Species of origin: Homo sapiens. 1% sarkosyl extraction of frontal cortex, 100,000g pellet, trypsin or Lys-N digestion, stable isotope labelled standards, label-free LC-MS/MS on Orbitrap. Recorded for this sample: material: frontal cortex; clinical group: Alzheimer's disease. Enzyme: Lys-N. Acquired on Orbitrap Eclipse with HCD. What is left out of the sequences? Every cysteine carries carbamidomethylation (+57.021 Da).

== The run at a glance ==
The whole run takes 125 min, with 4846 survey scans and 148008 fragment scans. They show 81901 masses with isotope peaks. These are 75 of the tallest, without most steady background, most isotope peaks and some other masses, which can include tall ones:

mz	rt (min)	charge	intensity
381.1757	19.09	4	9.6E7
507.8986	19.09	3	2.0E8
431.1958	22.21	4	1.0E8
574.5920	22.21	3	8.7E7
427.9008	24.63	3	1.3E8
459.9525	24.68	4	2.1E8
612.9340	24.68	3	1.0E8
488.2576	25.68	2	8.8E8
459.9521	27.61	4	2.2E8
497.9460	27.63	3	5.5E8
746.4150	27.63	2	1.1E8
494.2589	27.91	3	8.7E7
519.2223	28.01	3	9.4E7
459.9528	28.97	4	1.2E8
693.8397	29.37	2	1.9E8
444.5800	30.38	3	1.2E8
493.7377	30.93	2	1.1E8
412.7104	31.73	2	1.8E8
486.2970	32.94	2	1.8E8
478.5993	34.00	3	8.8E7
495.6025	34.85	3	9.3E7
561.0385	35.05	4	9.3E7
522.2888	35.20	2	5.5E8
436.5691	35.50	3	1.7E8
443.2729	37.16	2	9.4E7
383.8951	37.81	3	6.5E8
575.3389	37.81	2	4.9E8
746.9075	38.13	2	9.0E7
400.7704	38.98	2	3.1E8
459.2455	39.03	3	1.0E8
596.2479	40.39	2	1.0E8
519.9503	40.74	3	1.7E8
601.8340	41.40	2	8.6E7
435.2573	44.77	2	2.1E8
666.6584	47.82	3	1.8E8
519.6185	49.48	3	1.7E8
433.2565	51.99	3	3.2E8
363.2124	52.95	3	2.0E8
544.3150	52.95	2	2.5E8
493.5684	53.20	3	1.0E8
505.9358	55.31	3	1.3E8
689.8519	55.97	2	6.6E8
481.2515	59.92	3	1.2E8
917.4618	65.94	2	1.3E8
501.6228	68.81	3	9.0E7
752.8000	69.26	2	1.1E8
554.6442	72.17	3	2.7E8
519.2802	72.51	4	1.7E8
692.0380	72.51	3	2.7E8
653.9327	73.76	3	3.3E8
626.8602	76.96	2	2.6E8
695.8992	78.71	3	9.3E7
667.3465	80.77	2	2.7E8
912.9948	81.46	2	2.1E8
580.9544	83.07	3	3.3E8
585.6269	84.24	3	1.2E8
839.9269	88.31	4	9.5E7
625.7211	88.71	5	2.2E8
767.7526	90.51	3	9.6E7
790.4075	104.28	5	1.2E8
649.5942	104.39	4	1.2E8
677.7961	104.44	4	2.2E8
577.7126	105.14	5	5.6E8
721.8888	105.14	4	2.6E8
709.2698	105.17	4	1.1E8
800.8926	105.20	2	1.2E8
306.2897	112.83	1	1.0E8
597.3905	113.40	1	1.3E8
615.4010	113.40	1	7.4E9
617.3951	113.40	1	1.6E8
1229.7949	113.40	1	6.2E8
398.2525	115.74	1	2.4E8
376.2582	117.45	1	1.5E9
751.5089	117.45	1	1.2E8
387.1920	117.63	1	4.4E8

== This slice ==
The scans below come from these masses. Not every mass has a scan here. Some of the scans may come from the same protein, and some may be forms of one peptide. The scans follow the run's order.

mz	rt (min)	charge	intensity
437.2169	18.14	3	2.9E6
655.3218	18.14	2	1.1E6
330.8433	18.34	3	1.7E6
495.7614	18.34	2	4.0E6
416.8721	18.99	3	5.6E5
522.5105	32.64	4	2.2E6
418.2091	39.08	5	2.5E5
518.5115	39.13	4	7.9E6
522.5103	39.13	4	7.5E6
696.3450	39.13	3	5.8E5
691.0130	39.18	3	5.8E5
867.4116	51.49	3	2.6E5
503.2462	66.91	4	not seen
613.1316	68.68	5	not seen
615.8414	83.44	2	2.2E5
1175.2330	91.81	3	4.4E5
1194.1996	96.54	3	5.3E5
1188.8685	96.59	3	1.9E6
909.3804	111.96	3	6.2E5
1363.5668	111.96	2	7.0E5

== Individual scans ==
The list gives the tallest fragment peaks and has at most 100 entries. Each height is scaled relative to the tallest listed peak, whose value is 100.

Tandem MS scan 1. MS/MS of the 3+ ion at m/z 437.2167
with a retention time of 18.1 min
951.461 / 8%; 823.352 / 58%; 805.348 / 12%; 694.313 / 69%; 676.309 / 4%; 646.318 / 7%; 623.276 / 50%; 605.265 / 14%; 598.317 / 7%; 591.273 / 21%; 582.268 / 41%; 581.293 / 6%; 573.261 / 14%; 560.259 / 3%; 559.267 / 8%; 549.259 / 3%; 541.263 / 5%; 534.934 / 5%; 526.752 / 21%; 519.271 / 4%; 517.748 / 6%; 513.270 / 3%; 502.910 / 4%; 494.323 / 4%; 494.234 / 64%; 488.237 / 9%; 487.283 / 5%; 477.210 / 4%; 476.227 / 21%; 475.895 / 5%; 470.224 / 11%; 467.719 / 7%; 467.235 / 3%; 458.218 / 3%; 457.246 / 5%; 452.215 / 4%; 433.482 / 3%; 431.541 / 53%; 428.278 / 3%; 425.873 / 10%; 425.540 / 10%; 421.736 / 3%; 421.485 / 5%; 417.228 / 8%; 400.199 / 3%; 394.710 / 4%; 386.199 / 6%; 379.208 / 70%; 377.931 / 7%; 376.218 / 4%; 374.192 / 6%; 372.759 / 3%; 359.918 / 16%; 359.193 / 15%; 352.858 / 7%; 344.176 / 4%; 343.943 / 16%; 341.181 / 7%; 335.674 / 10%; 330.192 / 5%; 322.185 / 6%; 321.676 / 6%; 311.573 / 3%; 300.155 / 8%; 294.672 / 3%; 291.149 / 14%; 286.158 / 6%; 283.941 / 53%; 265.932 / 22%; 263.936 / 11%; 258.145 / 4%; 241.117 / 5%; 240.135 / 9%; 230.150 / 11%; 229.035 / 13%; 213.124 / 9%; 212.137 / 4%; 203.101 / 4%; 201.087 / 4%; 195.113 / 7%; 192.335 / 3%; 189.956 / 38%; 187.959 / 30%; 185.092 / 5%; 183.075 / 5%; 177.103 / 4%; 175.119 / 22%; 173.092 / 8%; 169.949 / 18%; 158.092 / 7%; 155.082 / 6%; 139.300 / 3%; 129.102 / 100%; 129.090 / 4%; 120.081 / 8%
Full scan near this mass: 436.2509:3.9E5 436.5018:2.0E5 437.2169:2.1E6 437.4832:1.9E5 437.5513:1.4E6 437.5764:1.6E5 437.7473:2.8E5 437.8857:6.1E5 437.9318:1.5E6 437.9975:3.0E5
Candidate sequences:
1. KETKEAEDGFR (0.99)
Protein: Protein kinase C and casein kinase substrate in neurons protein 1 (PACSIN1, Q9BY11) (or a close relative)
Interpreted peaks: immonium F at 120.081, y1-NH3 at 158.092, internal EA-CO at 173.092, y1 at 175.119, internal EA-H2O at 183.075, internal EA at 201.087, a2 at 230.150, b2-H2O at 240.135, b2-NH3 at 241.117, b2 at 258.145, b5-NH3^2 at 300.155, y2 at 322.185, b6-NH3^2 at 335.674, b3-H2O at 341.181, b3 at 359.193, y3 at 379.208, b7-NH3^2 at 400.199, parent-NH3^3 at 431.541, y8-NH3^2 at 467.719, y8^2 at 476.227, y4-NH3 at 477.210, b4 at 487.283, internal ETKE at 488.237, y4 at 494.234, y9-H2O^2 at 517.748, y9^2 at 526.752, b10-H2O^2 at 559.267, y10-H2O^2 at 582.268, y10^2 at 591.273, b5-H2O at 598.317, y5-H2O at 605.265, y5 at 623.276, y6-H2O at 676.309, y6 at 694.313, y7-H2O at 805.348, y7 at 823.352, y8 at 951.461

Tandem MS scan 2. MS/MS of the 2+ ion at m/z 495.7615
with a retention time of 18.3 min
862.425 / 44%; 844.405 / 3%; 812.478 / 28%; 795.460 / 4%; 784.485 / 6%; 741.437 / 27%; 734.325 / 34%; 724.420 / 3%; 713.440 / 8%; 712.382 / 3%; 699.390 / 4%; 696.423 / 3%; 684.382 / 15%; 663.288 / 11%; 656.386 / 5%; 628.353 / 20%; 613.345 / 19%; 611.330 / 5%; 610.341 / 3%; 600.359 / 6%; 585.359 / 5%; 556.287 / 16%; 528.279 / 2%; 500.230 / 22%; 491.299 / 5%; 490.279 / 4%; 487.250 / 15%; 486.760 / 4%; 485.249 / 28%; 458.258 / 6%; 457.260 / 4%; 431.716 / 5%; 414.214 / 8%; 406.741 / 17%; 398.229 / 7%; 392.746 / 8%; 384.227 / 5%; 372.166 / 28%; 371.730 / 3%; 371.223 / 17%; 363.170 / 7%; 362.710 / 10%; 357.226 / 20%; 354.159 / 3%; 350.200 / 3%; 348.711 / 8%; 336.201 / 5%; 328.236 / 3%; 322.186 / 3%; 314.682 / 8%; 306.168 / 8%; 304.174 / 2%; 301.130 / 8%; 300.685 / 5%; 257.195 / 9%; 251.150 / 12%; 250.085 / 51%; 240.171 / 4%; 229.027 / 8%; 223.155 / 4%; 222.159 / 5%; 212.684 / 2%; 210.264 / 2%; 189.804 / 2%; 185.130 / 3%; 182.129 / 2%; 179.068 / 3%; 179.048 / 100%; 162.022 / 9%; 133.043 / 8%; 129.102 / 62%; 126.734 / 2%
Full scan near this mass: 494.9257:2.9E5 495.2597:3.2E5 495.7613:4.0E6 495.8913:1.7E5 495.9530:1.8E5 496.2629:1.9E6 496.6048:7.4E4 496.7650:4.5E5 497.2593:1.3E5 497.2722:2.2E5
Candidate sequences:
1. KKAYHLAC (0.99)
Protein: Protein kinase C and casein kinase substrate in neurons protein 1 (PACSIN1, Q9BY11)
Interpreted peaks: immonium C(cam) at 133.043, y1 at 179.048, internal LA at 185.130, internal HL-CO at 223.155, b2-NH3 at 240.171, y2 at 250.085, internal HL at 251.150, b2 at 257.195, internal YH at 301.130, b5-NH3^2 at 306.168, b5^2 at 314.682, internal HLA at 322.186, b3 at 328.236, b6-NH3^2 at 362.710, y3 at 363.170, b6^2 at 371.223, internal AYH at 372.166, b7-NH3^2 at 398.229, b7^2 at 406.741, internal YHL at 414.214, y7^2 at 431.716, internal AYHL at 485.249, parent-H2O^2 at 486.760, parent-NH3^2 at 487.250, b4 at 491.299, y4 at 500.230, a5 at 600.359, b5-H2O at 610.341, b5-NH3 at 611.330, b5 at 628.353, y5 at 663.288, a6 at 713.440, b6-NH3 at 724.420, y6 at 734.325, b6 at 741.437, a7 at 784.485, b7-NH3 at 795.460, b7 at 812.478, y7 at 862.425

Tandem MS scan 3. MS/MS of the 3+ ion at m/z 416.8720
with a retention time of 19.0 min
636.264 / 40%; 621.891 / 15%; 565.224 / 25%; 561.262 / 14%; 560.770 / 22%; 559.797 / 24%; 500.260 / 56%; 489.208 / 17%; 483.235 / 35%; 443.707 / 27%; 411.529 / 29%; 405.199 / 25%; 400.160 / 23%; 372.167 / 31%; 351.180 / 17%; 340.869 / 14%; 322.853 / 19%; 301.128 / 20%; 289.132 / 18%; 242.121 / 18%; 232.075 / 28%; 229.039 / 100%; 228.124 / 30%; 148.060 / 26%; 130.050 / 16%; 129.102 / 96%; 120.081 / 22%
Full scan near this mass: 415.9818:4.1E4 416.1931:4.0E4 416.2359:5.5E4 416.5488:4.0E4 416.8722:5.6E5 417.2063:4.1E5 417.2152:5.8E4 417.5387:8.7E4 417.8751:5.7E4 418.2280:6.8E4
Candidate sequences:
1. KAYHLACKEE (0.99)
Protein: Protein kinase C and casein kinase substrate in neurons protein 1 (PACSIN1, Q9BY11)
Interpreted peaks: y1-H2O at 130.050, y1 at 148.060, b4-NH3^2 at 242.121, internal AYH at 372.167, y3 at 405.199, y7^2 at 443.707, b4-NH3 at 483.235, internal ACKE at 489.208, b4 at 500.260, y4 at 565.224, y5 at 636.264

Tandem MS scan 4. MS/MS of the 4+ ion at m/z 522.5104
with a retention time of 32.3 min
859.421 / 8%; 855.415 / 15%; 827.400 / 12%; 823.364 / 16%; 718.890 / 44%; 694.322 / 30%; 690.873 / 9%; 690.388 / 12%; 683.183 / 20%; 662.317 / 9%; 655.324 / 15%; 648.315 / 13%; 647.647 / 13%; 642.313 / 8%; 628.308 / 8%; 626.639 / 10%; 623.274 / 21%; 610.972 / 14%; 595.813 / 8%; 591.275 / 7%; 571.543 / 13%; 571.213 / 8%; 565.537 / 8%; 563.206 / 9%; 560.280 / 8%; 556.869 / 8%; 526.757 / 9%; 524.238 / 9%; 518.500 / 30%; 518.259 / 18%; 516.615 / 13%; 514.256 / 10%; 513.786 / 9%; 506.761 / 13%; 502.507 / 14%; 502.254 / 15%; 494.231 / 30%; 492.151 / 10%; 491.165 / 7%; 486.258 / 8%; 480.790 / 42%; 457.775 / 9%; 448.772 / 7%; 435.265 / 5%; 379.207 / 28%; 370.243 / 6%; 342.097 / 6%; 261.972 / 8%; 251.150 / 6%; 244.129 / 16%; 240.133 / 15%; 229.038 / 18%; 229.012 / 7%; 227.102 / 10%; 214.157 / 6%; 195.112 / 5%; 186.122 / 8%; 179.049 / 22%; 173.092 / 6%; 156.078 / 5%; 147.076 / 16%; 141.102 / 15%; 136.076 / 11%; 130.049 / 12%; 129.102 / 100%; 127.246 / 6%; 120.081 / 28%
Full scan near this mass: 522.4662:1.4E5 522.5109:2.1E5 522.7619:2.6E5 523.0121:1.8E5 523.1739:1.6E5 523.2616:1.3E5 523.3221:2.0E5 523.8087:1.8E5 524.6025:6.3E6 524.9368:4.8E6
Against scan 1, this peptide measures about 777.38 Da heavier. Recurring here: scan 1's y3, y4, y5, y6, y7, y9^2 and y10^2.
Candidate sequences:
1. KQIM(+15.99)GGFKETKEAEDGFR (0.99)
Protein: Protein kinase C and casein kinase substrate in neurons protein 1 (PACSIN1, Q9BY11)
Interpreted peaks: b2-H2O^2 at 120.081, b2-NH3 at 240.133, b3 at 370.243, y3 at 379.207, y4 at 494.231, b9^2 at 518.259, y9^2 at 526.757, b10-NH3^2 at 560.280, y10^2 at 591.275, y16^3 at 610.972, y5 at 623.274, y11^2 at 655.324, y6 at 694.322, y7 at 823.364

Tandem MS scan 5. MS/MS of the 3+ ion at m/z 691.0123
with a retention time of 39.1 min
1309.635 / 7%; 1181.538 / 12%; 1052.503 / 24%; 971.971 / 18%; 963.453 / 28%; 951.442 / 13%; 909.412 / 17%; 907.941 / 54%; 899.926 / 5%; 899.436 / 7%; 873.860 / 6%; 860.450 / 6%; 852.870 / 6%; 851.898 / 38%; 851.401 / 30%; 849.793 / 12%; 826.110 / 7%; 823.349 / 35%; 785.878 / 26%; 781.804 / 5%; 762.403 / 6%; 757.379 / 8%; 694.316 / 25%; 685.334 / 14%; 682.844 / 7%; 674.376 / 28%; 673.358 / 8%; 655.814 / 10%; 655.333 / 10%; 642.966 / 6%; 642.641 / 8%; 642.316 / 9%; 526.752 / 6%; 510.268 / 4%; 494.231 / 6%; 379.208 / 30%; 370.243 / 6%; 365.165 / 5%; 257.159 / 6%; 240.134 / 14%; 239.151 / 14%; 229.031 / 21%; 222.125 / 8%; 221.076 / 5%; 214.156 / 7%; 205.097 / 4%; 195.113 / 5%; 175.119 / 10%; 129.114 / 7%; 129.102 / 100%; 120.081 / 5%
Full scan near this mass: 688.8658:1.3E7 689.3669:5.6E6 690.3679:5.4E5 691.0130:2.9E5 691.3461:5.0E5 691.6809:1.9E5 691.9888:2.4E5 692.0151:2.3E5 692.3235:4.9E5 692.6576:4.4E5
Against scan 4, the neutral mass is about 16.00 Da lighter. Recurring here: scan 4's b3, y3, y4, y6, y7, y9^2 and y11^2. Shifted by that mass, divided by the ion's charge: scan 4's b9^2 to 510.268.
Candidate sequences:
1. KQIMGGFKETKEAEDGFR (0.99)
Protein: Protein kinase C and casein kinase substrate in neurons protein 1 (PACSIN1, Q9BY11)
Interpreted peaks: b2-H2O^2 at 120.081, immonium R at 129.114, y1 at 175.119, internal GF at 205.097, b2-H2O at 239.151, b2-NH3 at 240.134, b2 at 257.159, b3 at 370.243, y3 at 379.208, y4 at 494.231, b9^2 at 510.268, y9^2 at 526.752, y11^2 at 655.333, parent-NH3^3 at 685.334, y6 at 694.316, y13^2 at 757.379, b7 at 762.403, y14^2 at 785.878, y7 at 823.349, y15^2 at 851.401, y15^2+i at 851.898, y16-NH3^2 at 899.436, y16^2 at 907.941, y8 at 951.442, y17-NH3^2 at 963.453, y17^2 at 971.971, y9 at 1052.503, y10 at 1181.538, y11 at 1309.635

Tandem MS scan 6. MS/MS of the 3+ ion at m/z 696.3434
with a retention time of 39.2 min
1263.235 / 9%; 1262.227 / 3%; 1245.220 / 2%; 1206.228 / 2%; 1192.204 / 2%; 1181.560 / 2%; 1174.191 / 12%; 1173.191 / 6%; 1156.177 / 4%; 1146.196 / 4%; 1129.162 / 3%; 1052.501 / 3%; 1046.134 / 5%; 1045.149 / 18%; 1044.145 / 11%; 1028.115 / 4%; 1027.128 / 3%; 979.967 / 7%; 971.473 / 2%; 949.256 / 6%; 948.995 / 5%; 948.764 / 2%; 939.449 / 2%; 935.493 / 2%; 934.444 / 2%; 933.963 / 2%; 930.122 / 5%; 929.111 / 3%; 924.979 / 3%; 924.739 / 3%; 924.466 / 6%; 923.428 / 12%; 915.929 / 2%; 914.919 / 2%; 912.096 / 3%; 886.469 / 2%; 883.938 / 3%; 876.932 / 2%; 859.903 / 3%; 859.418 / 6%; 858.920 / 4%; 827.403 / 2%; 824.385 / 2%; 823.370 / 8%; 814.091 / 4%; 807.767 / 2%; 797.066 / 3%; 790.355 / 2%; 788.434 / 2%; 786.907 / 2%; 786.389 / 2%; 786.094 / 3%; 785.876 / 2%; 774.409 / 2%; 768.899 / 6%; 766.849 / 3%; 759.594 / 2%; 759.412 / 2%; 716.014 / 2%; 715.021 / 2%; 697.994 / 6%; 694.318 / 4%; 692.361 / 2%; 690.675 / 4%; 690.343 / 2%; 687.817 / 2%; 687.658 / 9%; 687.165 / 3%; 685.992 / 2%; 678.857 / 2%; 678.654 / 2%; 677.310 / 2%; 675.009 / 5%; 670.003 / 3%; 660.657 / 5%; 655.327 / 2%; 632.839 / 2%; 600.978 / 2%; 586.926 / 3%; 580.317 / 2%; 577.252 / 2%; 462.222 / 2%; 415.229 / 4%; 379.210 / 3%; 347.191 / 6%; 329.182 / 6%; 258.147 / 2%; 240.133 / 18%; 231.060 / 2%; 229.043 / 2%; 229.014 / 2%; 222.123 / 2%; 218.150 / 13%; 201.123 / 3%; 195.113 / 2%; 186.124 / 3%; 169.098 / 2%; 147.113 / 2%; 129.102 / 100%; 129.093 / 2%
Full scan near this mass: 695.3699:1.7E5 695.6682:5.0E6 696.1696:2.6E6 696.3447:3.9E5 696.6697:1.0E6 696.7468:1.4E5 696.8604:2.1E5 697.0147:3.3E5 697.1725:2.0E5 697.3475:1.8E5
Same neutral mass as scan 4, at another charge, but 7 min later. The peaks in common include scan 4's y3, y6, y7 and y11^2.
Candidate sequences:
1. KQIM(+15.99)GGFKETKEAEDGFR (0.90)
Protein: Protein kinase C and casein kinase substrate in neurons protein 1 (PACSIN1, Q9BY11)
Interpreted peaks: b2-NH3 at 240.133, y3 at 379.210, b11^2 at 632.839, y11^2 at 655.327, parent-CH4SO^3 at 675.009, parent-H2O^3 at 690.343, parent-NH3^3 at 690.675, y6 at 694.318, y14^2 at 785.876, y7 at 823.370, y16-CH4SO^2 at 883.938, y16^2 at 915.929, y8-NH3 at 934.444, y17-NH3^2 at 971.473, y17^2 at 979.967, y9 at 1052.501, y10 at 1181.560

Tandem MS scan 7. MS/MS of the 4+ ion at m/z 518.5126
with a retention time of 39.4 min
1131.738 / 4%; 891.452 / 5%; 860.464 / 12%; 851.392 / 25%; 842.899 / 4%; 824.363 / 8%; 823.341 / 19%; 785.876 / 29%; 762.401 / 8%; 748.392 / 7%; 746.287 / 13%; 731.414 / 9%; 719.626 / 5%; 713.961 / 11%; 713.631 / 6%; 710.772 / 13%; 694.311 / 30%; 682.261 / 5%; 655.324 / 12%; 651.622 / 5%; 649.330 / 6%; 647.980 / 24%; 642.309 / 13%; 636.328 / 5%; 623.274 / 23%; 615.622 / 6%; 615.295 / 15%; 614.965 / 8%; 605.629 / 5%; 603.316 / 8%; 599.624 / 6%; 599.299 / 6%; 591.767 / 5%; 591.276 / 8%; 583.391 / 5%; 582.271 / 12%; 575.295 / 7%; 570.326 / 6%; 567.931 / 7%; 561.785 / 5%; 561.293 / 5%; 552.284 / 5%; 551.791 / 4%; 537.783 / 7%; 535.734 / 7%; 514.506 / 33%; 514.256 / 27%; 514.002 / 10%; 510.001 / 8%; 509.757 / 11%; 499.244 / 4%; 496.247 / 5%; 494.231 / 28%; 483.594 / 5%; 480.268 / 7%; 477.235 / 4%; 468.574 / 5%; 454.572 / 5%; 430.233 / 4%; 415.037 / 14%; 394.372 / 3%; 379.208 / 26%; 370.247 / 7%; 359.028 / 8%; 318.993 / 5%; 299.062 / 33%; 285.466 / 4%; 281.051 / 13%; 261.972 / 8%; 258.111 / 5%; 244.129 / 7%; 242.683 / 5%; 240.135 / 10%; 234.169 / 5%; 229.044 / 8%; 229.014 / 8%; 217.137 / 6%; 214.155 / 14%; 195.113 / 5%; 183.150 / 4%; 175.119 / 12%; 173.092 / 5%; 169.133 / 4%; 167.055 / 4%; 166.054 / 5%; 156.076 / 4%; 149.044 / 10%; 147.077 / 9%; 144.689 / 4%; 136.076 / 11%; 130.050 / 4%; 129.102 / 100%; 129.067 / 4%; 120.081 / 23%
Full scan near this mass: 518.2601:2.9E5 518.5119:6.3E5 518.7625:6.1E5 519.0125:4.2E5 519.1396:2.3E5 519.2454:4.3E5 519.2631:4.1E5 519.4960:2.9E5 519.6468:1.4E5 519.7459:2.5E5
The same neutral mass as scan 5, in a different charge state and at about the same time. Shared peaks include that scan's b7, y1, y3, y4, y6, y11^2, y14^2 and y15^2.
Candidate sequences:
1. KQIMGGFKETKEAEDGFR (0.99)
Protein: Protein kinase C and casein kinase substrate in neurons protein 1 (PACSIN1, Q9BY11)
Interpreted peaks: b2-H2O^2 at 120.081, y1 at 175.119, b2-NH3 at 240.135, b3 at 370.247, y3 at 379.208, b13^3 at 483.594, y4 at 494.231, parent-H2O^4 at 514.002, parent-NH3^4 at 514.256, parent-NH3^4+i at 514.506, b10-H2O^2 at 551.791, b10-NH3^2 at 552.284, y15^3 at 567.931, y10-H2O^2 at 582.271, y10^2 at 591.276, y16^3 at 605.629, y5 at 623.274, y11^2 at 655.324, y6 at 694.311, b7 at 762.401, y14^2 at 785.876, y15-NH3^2 at 842.899, y15^2 at 851.392

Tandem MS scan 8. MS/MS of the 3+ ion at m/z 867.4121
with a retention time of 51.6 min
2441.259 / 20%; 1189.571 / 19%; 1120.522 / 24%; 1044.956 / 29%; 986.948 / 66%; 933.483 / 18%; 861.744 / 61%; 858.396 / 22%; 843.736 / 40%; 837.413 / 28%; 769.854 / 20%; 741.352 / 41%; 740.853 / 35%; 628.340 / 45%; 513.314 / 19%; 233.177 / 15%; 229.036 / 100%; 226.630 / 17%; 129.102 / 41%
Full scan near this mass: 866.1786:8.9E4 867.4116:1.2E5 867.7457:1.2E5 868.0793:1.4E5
Candidate sequences:
1. KRIDDGHRLCNDLMNCVQERA (0.60)
2. another sequence or form (0.40)
Protein: Protein kinase C and casein kinase substrate in neurons protein 1 (PACSIN1, Q9BY11), if the peptide is right
Interpreted peaks: b4 at 513.314, b5 at 628.340, b12^2 at 740.853, b12^2+i at 741.352, parent-NH3^3 at 861.744, y16^2 at 986.948, y9 at 1120.522

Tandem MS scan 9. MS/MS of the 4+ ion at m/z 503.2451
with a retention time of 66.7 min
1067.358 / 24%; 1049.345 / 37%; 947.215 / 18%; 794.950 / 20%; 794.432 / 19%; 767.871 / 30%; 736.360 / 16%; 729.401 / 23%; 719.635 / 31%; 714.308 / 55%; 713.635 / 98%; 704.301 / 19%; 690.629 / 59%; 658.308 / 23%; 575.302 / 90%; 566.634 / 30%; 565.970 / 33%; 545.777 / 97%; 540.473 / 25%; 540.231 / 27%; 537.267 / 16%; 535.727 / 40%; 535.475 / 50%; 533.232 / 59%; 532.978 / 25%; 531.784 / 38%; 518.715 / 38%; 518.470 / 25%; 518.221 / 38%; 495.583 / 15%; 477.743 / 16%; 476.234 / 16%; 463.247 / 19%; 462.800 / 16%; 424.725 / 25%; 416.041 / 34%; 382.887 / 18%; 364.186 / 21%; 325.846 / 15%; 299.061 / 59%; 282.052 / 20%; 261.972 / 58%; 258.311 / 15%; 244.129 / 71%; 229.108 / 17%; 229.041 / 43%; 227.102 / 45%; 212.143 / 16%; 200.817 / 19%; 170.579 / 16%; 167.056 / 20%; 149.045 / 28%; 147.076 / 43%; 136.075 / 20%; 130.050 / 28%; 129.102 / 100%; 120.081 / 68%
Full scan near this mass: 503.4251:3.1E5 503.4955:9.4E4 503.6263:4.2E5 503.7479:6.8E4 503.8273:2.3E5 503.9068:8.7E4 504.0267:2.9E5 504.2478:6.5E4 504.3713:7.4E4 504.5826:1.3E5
Candidate sequences: no reliable match

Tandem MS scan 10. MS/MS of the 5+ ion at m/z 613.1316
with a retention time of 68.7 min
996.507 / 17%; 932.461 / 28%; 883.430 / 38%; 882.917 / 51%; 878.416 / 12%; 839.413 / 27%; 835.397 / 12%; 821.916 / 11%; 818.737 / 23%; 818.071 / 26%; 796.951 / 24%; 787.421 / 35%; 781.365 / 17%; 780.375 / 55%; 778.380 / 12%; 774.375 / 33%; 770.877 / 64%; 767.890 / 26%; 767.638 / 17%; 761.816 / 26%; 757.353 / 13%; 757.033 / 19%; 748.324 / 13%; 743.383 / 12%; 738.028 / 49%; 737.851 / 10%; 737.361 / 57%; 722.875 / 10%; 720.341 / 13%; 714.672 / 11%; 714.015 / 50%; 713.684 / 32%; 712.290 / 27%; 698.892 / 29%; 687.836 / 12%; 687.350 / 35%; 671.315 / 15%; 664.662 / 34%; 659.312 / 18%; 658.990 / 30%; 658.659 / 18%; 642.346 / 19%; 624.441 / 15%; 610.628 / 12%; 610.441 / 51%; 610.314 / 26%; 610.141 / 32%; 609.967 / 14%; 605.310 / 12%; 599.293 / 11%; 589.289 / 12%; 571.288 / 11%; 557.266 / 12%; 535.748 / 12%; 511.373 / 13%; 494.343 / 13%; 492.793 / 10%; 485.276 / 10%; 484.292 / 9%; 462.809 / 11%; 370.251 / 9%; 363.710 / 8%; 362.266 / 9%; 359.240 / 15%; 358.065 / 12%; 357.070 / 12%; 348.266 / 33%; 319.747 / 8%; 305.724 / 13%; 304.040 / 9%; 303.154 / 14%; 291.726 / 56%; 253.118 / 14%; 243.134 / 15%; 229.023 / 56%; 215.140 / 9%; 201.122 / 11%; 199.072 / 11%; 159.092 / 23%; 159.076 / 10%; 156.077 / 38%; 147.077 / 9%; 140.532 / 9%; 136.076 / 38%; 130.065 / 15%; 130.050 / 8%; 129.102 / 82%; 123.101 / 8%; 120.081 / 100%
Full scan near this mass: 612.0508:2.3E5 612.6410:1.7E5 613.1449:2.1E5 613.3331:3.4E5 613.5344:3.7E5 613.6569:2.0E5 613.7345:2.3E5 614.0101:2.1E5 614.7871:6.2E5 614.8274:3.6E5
Candidate sequences:
1. KRLLVLEAFQVSHPCRQPDTPTELRA (0.99)
Protein: Maleylacetoacetate isomerase (GSTZ1, O43708)
Interpreted peaks: immonium F at 120.081, b5^2 at 305.724, y3 at 359.240, b6^2 at 362.266, b4-NH3 at 494.343, b4 at 511.373, b5 at 610.441, y11^2 at 642.346, y17^3 at 664.662, y18^3 at 713.684, y18^3+i at 714.015, y19^3 at 737.361, y13^2 at 770.877, y20^3 at 780.375, y7 at 787.421, y21^3 at 818.071, y14^2 at 839.413, y15^2 at 882.917, y16^2 at 932.461

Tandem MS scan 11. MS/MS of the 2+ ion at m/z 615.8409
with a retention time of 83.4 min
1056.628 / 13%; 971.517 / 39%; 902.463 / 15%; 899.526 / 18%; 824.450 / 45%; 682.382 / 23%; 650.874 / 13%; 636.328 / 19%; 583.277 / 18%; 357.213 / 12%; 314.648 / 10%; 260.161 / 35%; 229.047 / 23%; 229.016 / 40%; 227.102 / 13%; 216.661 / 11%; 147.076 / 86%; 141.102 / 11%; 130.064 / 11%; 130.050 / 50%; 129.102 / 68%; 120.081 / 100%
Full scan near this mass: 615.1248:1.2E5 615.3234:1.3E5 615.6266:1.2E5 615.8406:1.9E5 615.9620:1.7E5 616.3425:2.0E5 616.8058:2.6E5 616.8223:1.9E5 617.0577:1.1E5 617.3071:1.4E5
Candidate sequences:
1. KIDPEVAAFLQ (0.99)
Protein: Phosphomannomutase 1 (PMM1, Q92871)
Interpreted peaks: immonium F at 120.081, y1-NH3 at 130.050, y1 at 147.076, internal PE at 227.102, y2 at 260.161, b3 at 357.213, b6 at 682.382, b8 at 824.450, b9 at 971.517

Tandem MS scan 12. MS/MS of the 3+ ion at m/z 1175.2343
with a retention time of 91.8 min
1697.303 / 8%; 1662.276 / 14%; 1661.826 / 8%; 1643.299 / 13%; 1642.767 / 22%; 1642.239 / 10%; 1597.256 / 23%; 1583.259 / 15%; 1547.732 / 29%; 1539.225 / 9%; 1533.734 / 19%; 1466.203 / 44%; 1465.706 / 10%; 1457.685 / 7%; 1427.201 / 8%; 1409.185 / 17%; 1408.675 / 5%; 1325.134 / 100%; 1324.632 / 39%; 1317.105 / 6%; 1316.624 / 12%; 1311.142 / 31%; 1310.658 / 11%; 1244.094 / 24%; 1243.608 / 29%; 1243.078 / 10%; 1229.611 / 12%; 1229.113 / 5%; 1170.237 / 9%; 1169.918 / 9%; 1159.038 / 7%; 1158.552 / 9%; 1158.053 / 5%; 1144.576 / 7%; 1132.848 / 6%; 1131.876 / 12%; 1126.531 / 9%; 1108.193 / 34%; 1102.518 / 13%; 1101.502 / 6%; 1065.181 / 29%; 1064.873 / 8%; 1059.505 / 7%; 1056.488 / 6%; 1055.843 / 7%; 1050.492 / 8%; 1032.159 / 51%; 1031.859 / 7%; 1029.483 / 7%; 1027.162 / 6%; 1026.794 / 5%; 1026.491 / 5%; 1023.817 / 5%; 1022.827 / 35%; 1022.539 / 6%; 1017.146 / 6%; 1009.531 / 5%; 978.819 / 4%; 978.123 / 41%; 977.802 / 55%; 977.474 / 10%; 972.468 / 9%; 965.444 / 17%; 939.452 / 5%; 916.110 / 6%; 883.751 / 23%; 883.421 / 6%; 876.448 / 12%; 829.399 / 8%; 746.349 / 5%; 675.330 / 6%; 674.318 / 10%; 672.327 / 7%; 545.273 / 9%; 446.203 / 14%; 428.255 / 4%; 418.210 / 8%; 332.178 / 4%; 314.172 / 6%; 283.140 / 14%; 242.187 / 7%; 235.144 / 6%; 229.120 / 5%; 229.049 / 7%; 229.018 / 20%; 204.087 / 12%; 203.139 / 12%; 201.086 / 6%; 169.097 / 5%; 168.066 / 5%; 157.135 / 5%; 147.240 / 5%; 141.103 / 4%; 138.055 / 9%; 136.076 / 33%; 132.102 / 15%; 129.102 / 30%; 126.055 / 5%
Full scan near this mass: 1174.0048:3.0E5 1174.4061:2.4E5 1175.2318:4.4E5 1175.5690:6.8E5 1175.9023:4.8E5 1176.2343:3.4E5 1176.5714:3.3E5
Candidate sequences:
1. KLGEEDEQGWCRGRLDSGQLGLYPANYVEAI (0.90)
Protein: Protein kinase C and casein kinase substrate in neurons protein 1 (PACSIN1, Q9BY11)
Interpreted peaks: y1 at 132.102, immonium Y at 136.076, b3-H2O^2 at 141.103, y2 at 203.139, b2 at 242.187, y3-H2O at 314.172, y3 at 332.178, b4 at 428.255, b6 at 672.327, y8 at 876.448, b16^2 at 965.444, y19-H2O^2 at 1009.531, b19^2 at 1101.502, b20^2 at 1158.053, b20^2+i at 1158.552, b22^2 at 1243.078, b23^2 at 1324.632, b23^2+i at 1325.134, b25^2 at 1408.675, b25^2+i at 1409.185, b26^2 at 1465.706

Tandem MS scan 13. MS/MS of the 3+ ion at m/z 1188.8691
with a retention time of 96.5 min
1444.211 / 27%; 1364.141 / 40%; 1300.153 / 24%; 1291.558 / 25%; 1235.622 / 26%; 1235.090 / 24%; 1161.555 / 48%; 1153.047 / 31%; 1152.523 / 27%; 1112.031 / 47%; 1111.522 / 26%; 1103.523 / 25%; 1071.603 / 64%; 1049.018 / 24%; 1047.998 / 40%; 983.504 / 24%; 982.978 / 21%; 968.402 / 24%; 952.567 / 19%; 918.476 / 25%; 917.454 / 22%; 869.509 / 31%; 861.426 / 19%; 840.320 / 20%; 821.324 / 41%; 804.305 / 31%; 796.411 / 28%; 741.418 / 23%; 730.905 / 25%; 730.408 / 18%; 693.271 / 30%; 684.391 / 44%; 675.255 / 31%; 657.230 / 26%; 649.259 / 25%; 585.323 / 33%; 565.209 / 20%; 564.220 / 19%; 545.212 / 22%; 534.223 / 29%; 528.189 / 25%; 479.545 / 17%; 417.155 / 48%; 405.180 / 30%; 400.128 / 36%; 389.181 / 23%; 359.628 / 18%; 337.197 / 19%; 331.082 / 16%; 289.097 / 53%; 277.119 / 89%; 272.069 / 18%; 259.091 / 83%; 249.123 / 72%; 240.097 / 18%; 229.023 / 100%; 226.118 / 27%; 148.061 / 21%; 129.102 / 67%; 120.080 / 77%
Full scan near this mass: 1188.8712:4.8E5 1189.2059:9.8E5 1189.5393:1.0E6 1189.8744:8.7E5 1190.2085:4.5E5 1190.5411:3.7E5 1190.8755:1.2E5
Candidate sequences:
1. KVLEDVGKTTPQYMENMEQVFEQCQQFEE (0.90)
Protein: Protein kinase C and casein kinase substrate in neurons protein 1 (PACSIN1, Q9BY11)
Interpreted peaks: immonium F at 120.080, y1 at 148.061, y2-H2O at 259.091, internal PQY at 389.181, internal FEQ at 405.180, internal QCQ at 417.155, y4-H2O at 534.223, internal QCQQ at 545.212, internal CQQF at 564.220, internal FEQC at 565.209, b5 at 585.323, b6 at 684.391, b7 at 741.418, y6 at 840.320, b8 at 869.509, b16^2 at 917.454, b17^2 at 982.978, b10 at 1071.603, b19^2 at 1111.522, b19^2+i at 1112.031

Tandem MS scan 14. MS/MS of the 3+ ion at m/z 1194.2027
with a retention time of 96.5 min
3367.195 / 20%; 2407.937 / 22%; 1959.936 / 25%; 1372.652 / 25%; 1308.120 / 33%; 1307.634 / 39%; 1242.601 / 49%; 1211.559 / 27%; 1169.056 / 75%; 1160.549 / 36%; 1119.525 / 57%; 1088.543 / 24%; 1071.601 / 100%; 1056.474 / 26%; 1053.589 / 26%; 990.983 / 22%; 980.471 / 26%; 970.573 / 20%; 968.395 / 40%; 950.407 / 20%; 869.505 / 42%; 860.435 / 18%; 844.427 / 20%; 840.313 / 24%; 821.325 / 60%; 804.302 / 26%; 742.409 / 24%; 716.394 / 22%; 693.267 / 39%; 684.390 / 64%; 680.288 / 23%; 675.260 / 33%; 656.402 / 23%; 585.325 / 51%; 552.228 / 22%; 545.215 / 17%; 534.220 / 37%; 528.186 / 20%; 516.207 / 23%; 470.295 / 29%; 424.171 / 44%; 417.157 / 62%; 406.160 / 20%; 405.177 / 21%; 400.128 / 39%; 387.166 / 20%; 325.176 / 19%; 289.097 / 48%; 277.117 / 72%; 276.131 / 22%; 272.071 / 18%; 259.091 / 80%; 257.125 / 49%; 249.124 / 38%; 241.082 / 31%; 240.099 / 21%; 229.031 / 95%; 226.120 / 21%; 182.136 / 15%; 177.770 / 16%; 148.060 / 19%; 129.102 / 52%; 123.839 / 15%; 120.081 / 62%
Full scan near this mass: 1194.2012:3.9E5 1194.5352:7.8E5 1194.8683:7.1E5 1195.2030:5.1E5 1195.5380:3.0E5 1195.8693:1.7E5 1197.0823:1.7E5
Against scan 13, the neutral mass is about 16.00 Da heavier. The peaks in common include that scan's b5, b6, b8, b10, y1 and y6. Moved by the same mass, divided by the ion's charge: scan 13's b17^2 to 990.983, b19^2 to 1119.525.
Candidate sequences:
1. KVLEDVGKTTPQYMENM(+15.99)EQVFEQCQQFEE (0.90)
2. KVLEDVGKTTPQYM(+15.99)ENMEQVFEQCQQFEE (0.10)
The fragments leave the site open.
Protein: Protein kinase C and casein kinase substrate in neurons protein 1 (PACSIN1, Q9BY11)
Interpreted peaks, assuming the first: immonium F at 120.081, y1 at 148.060, internal PQ at 226.120, internal FE-CO at 249.124, internal QQ at 257.125, y2-H2O at 259.091, internal QF at 276.131, internal FE at 277.117, internal QC at 289.097, internal FEQ-H2O at 387.166, internal FEQ at 405.177, y3-H2O at 406.160, internal QCQ at 417.157, y3 at 424.171, b4 at 470.295, y4-H2O at 534.220, internal QCQQ at 545.215, y4 at 552.228, b5 at 585.325, y5 at 680.288, b6 at 684.390, y6 at 840.313, b15^2 at 860.435, b8 at 869.505, b17^2 at 990.983, b10-H2O at 1053.589, b10 at 1071.601, b19^2 at 1119.525, b20-NH3^2 at 1160.549, b20^2 at 1169.056, b21^2 at 1242.601

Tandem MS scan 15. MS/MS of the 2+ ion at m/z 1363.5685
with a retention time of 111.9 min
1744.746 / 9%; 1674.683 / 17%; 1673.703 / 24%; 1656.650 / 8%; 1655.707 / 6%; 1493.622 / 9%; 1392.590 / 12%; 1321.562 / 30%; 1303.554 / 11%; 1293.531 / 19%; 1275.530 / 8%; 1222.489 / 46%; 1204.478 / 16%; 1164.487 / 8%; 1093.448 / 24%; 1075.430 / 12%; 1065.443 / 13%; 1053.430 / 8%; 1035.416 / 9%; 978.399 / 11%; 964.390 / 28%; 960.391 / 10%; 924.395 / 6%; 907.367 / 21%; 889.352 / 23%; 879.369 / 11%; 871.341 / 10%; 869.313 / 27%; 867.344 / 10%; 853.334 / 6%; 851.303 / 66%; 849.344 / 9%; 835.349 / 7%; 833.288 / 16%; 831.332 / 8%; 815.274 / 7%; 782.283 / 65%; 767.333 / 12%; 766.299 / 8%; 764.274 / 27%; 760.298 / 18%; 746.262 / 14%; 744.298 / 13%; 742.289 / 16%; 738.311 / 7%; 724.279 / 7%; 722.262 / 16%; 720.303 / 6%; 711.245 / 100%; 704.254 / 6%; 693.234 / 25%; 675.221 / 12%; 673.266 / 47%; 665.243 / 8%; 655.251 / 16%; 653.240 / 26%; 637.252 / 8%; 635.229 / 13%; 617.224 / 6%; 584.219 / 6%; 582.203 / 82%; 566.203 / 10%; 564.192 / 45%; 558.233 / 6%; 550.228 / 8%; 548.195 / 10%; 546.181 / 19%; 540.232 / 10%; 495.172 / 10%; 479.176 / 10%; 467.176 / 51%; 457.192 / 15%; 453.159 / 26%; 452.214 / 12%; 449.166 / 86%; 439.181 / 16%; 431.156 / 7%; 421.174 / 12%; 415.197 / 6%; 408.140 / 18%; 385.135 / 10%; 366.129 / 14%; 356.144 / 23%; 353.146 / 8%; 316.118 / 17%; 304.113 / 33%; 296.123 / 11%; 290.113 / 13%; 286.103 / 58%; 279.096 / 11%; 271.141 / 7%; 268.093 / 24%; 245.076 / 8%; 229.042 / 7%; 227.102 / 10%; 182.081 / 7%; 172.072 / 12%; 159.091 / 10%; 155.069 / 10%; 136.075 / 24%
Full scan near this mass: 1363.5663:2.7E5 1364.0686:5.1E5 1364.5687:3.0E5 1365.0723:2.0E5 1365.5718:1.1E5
Candidate sequences:
1. (+42.01)-SSSYDEASLAPEETTDSFWEVGNY (0.99)
Protein: Protein kinase C and casein kinase substrate in neurons protein 1 (PACSIN1, Q9BY11)
Interpreted peaks: immonium Y at 136.075, immonium W at 159.091, internal GN at 172.072, y1 at 182.081, internal PE at 227.102, internal DE at 245.076, internal VGN at 271.141, y2-NH3 at 279.096, b3-H2O at 286.103, y2 at 296.123, b3 at 304.113, y3 at 353.146, internal PEE at 356.144, internal SYD at 366.129, internal YDE at 408.140, internal WEV at 415.197, a4 at 439.181, b4-H2O at 449.166, y4 at 452.214, internal SSYD at 453.159, internal PEET at 457.192, b4 at 467.176, internal YDEA at 479.176, internal SYDE at 495.172, internal SFWE at 550.228, b5-H2O at 564.192, b5 at 582.203, internal PEETTD at 673.266, b6-H2O at 693.234, b6 at 711.245, b7-H2O at 764.274, y6 at 767.333, b7 at 782.283, b8-H2O at 851.303, b8 at 869.313, b9-H2O at 964.390, b10-H2O at 1035.416, b10 at 1053.430, y14-NH3 at 1656.650, y14 at 1673.703, y15 at 1744.746

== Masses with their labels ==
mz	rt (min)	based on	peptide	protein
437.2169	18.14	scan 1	KETKEAEDGFR	PACSIN1 (or a close relative)
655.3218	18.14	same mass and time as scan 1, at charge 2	KETKEAEDGFR	PACSIN1 (or a close relative)
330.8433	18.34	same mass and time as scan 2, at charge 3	KKAYHLAC	PACSIN1
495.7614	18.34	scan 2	KKAYHLAC	PACSIN1
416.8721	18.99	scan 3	KAYHLACKEE	PACSIN1
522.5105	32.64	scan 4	KQIM(+15.99)GGFKETKEAEDGFR	PACSIN1
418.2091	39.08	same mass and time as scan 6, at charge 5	KQIM(+15.99)GGFKETKEAEDGFR	PACSIN1
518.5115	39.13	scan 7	KQIMGGFKETKEAEDGFR	PACSIN1
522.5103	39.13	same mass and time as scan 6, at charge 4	KQIM(+15.99)GGFKETKEAEDGFR	PACSIN1
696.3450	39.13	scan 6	KQIM(+15.99)GGFKETKEAEDGFR	PACSIN1
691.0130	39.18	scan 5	KQIMGGFKETKEAEDGFR	PACSIN1
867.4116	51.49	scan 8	KRIDDGHRLCNDLMNCVQERA (uncertain)	PACSIN1, if the peptide is right
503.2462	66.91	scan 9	unknown	-
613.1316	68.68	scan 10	KRLLVLEAFQVSHPCRQPDTPTELRA	GSTZ1
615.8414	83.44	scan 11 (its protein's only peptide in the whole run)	KIDPEVAAFLQ	PMM1 (rests on one peptide)
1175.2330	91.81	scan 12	KLGEEDEQGWCRGRLDSGQLGLYPANYVEAI	PACSIN1
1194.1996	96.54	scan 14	KVLEDVGKTTPQYMENM(+15.99)EQVFEQCQQFEE (site uncertain)	PACSIN1
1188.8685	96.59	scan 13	KVLEDVGKTTPQYMENMEQVFEQCQQFEE	PACSIN1
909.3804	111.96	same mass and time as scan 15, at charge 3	(+42.01)-SSSYDEASLAPEETTDSFWEVGNY	PACSIN1
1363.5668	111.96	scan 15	(+42.01)-SSSYDEASLAPEETTDSFWEVGNY	PACSIN1

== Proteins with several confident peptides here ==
- Scans 1, 2, 3, 4, 5, 6, 7, 12, 13, 14 and 15: 7 peptides of Protein kinase C and casein kinase substrate in neurons protein 1 (PACSIN1, Q9BY11). These scans cover residues 2-25, 123-140, 157-167, 211-239 and 414-444 of its 444 residues. 1 of the peptides could also come from a close relative. Scan 8 may belong here too.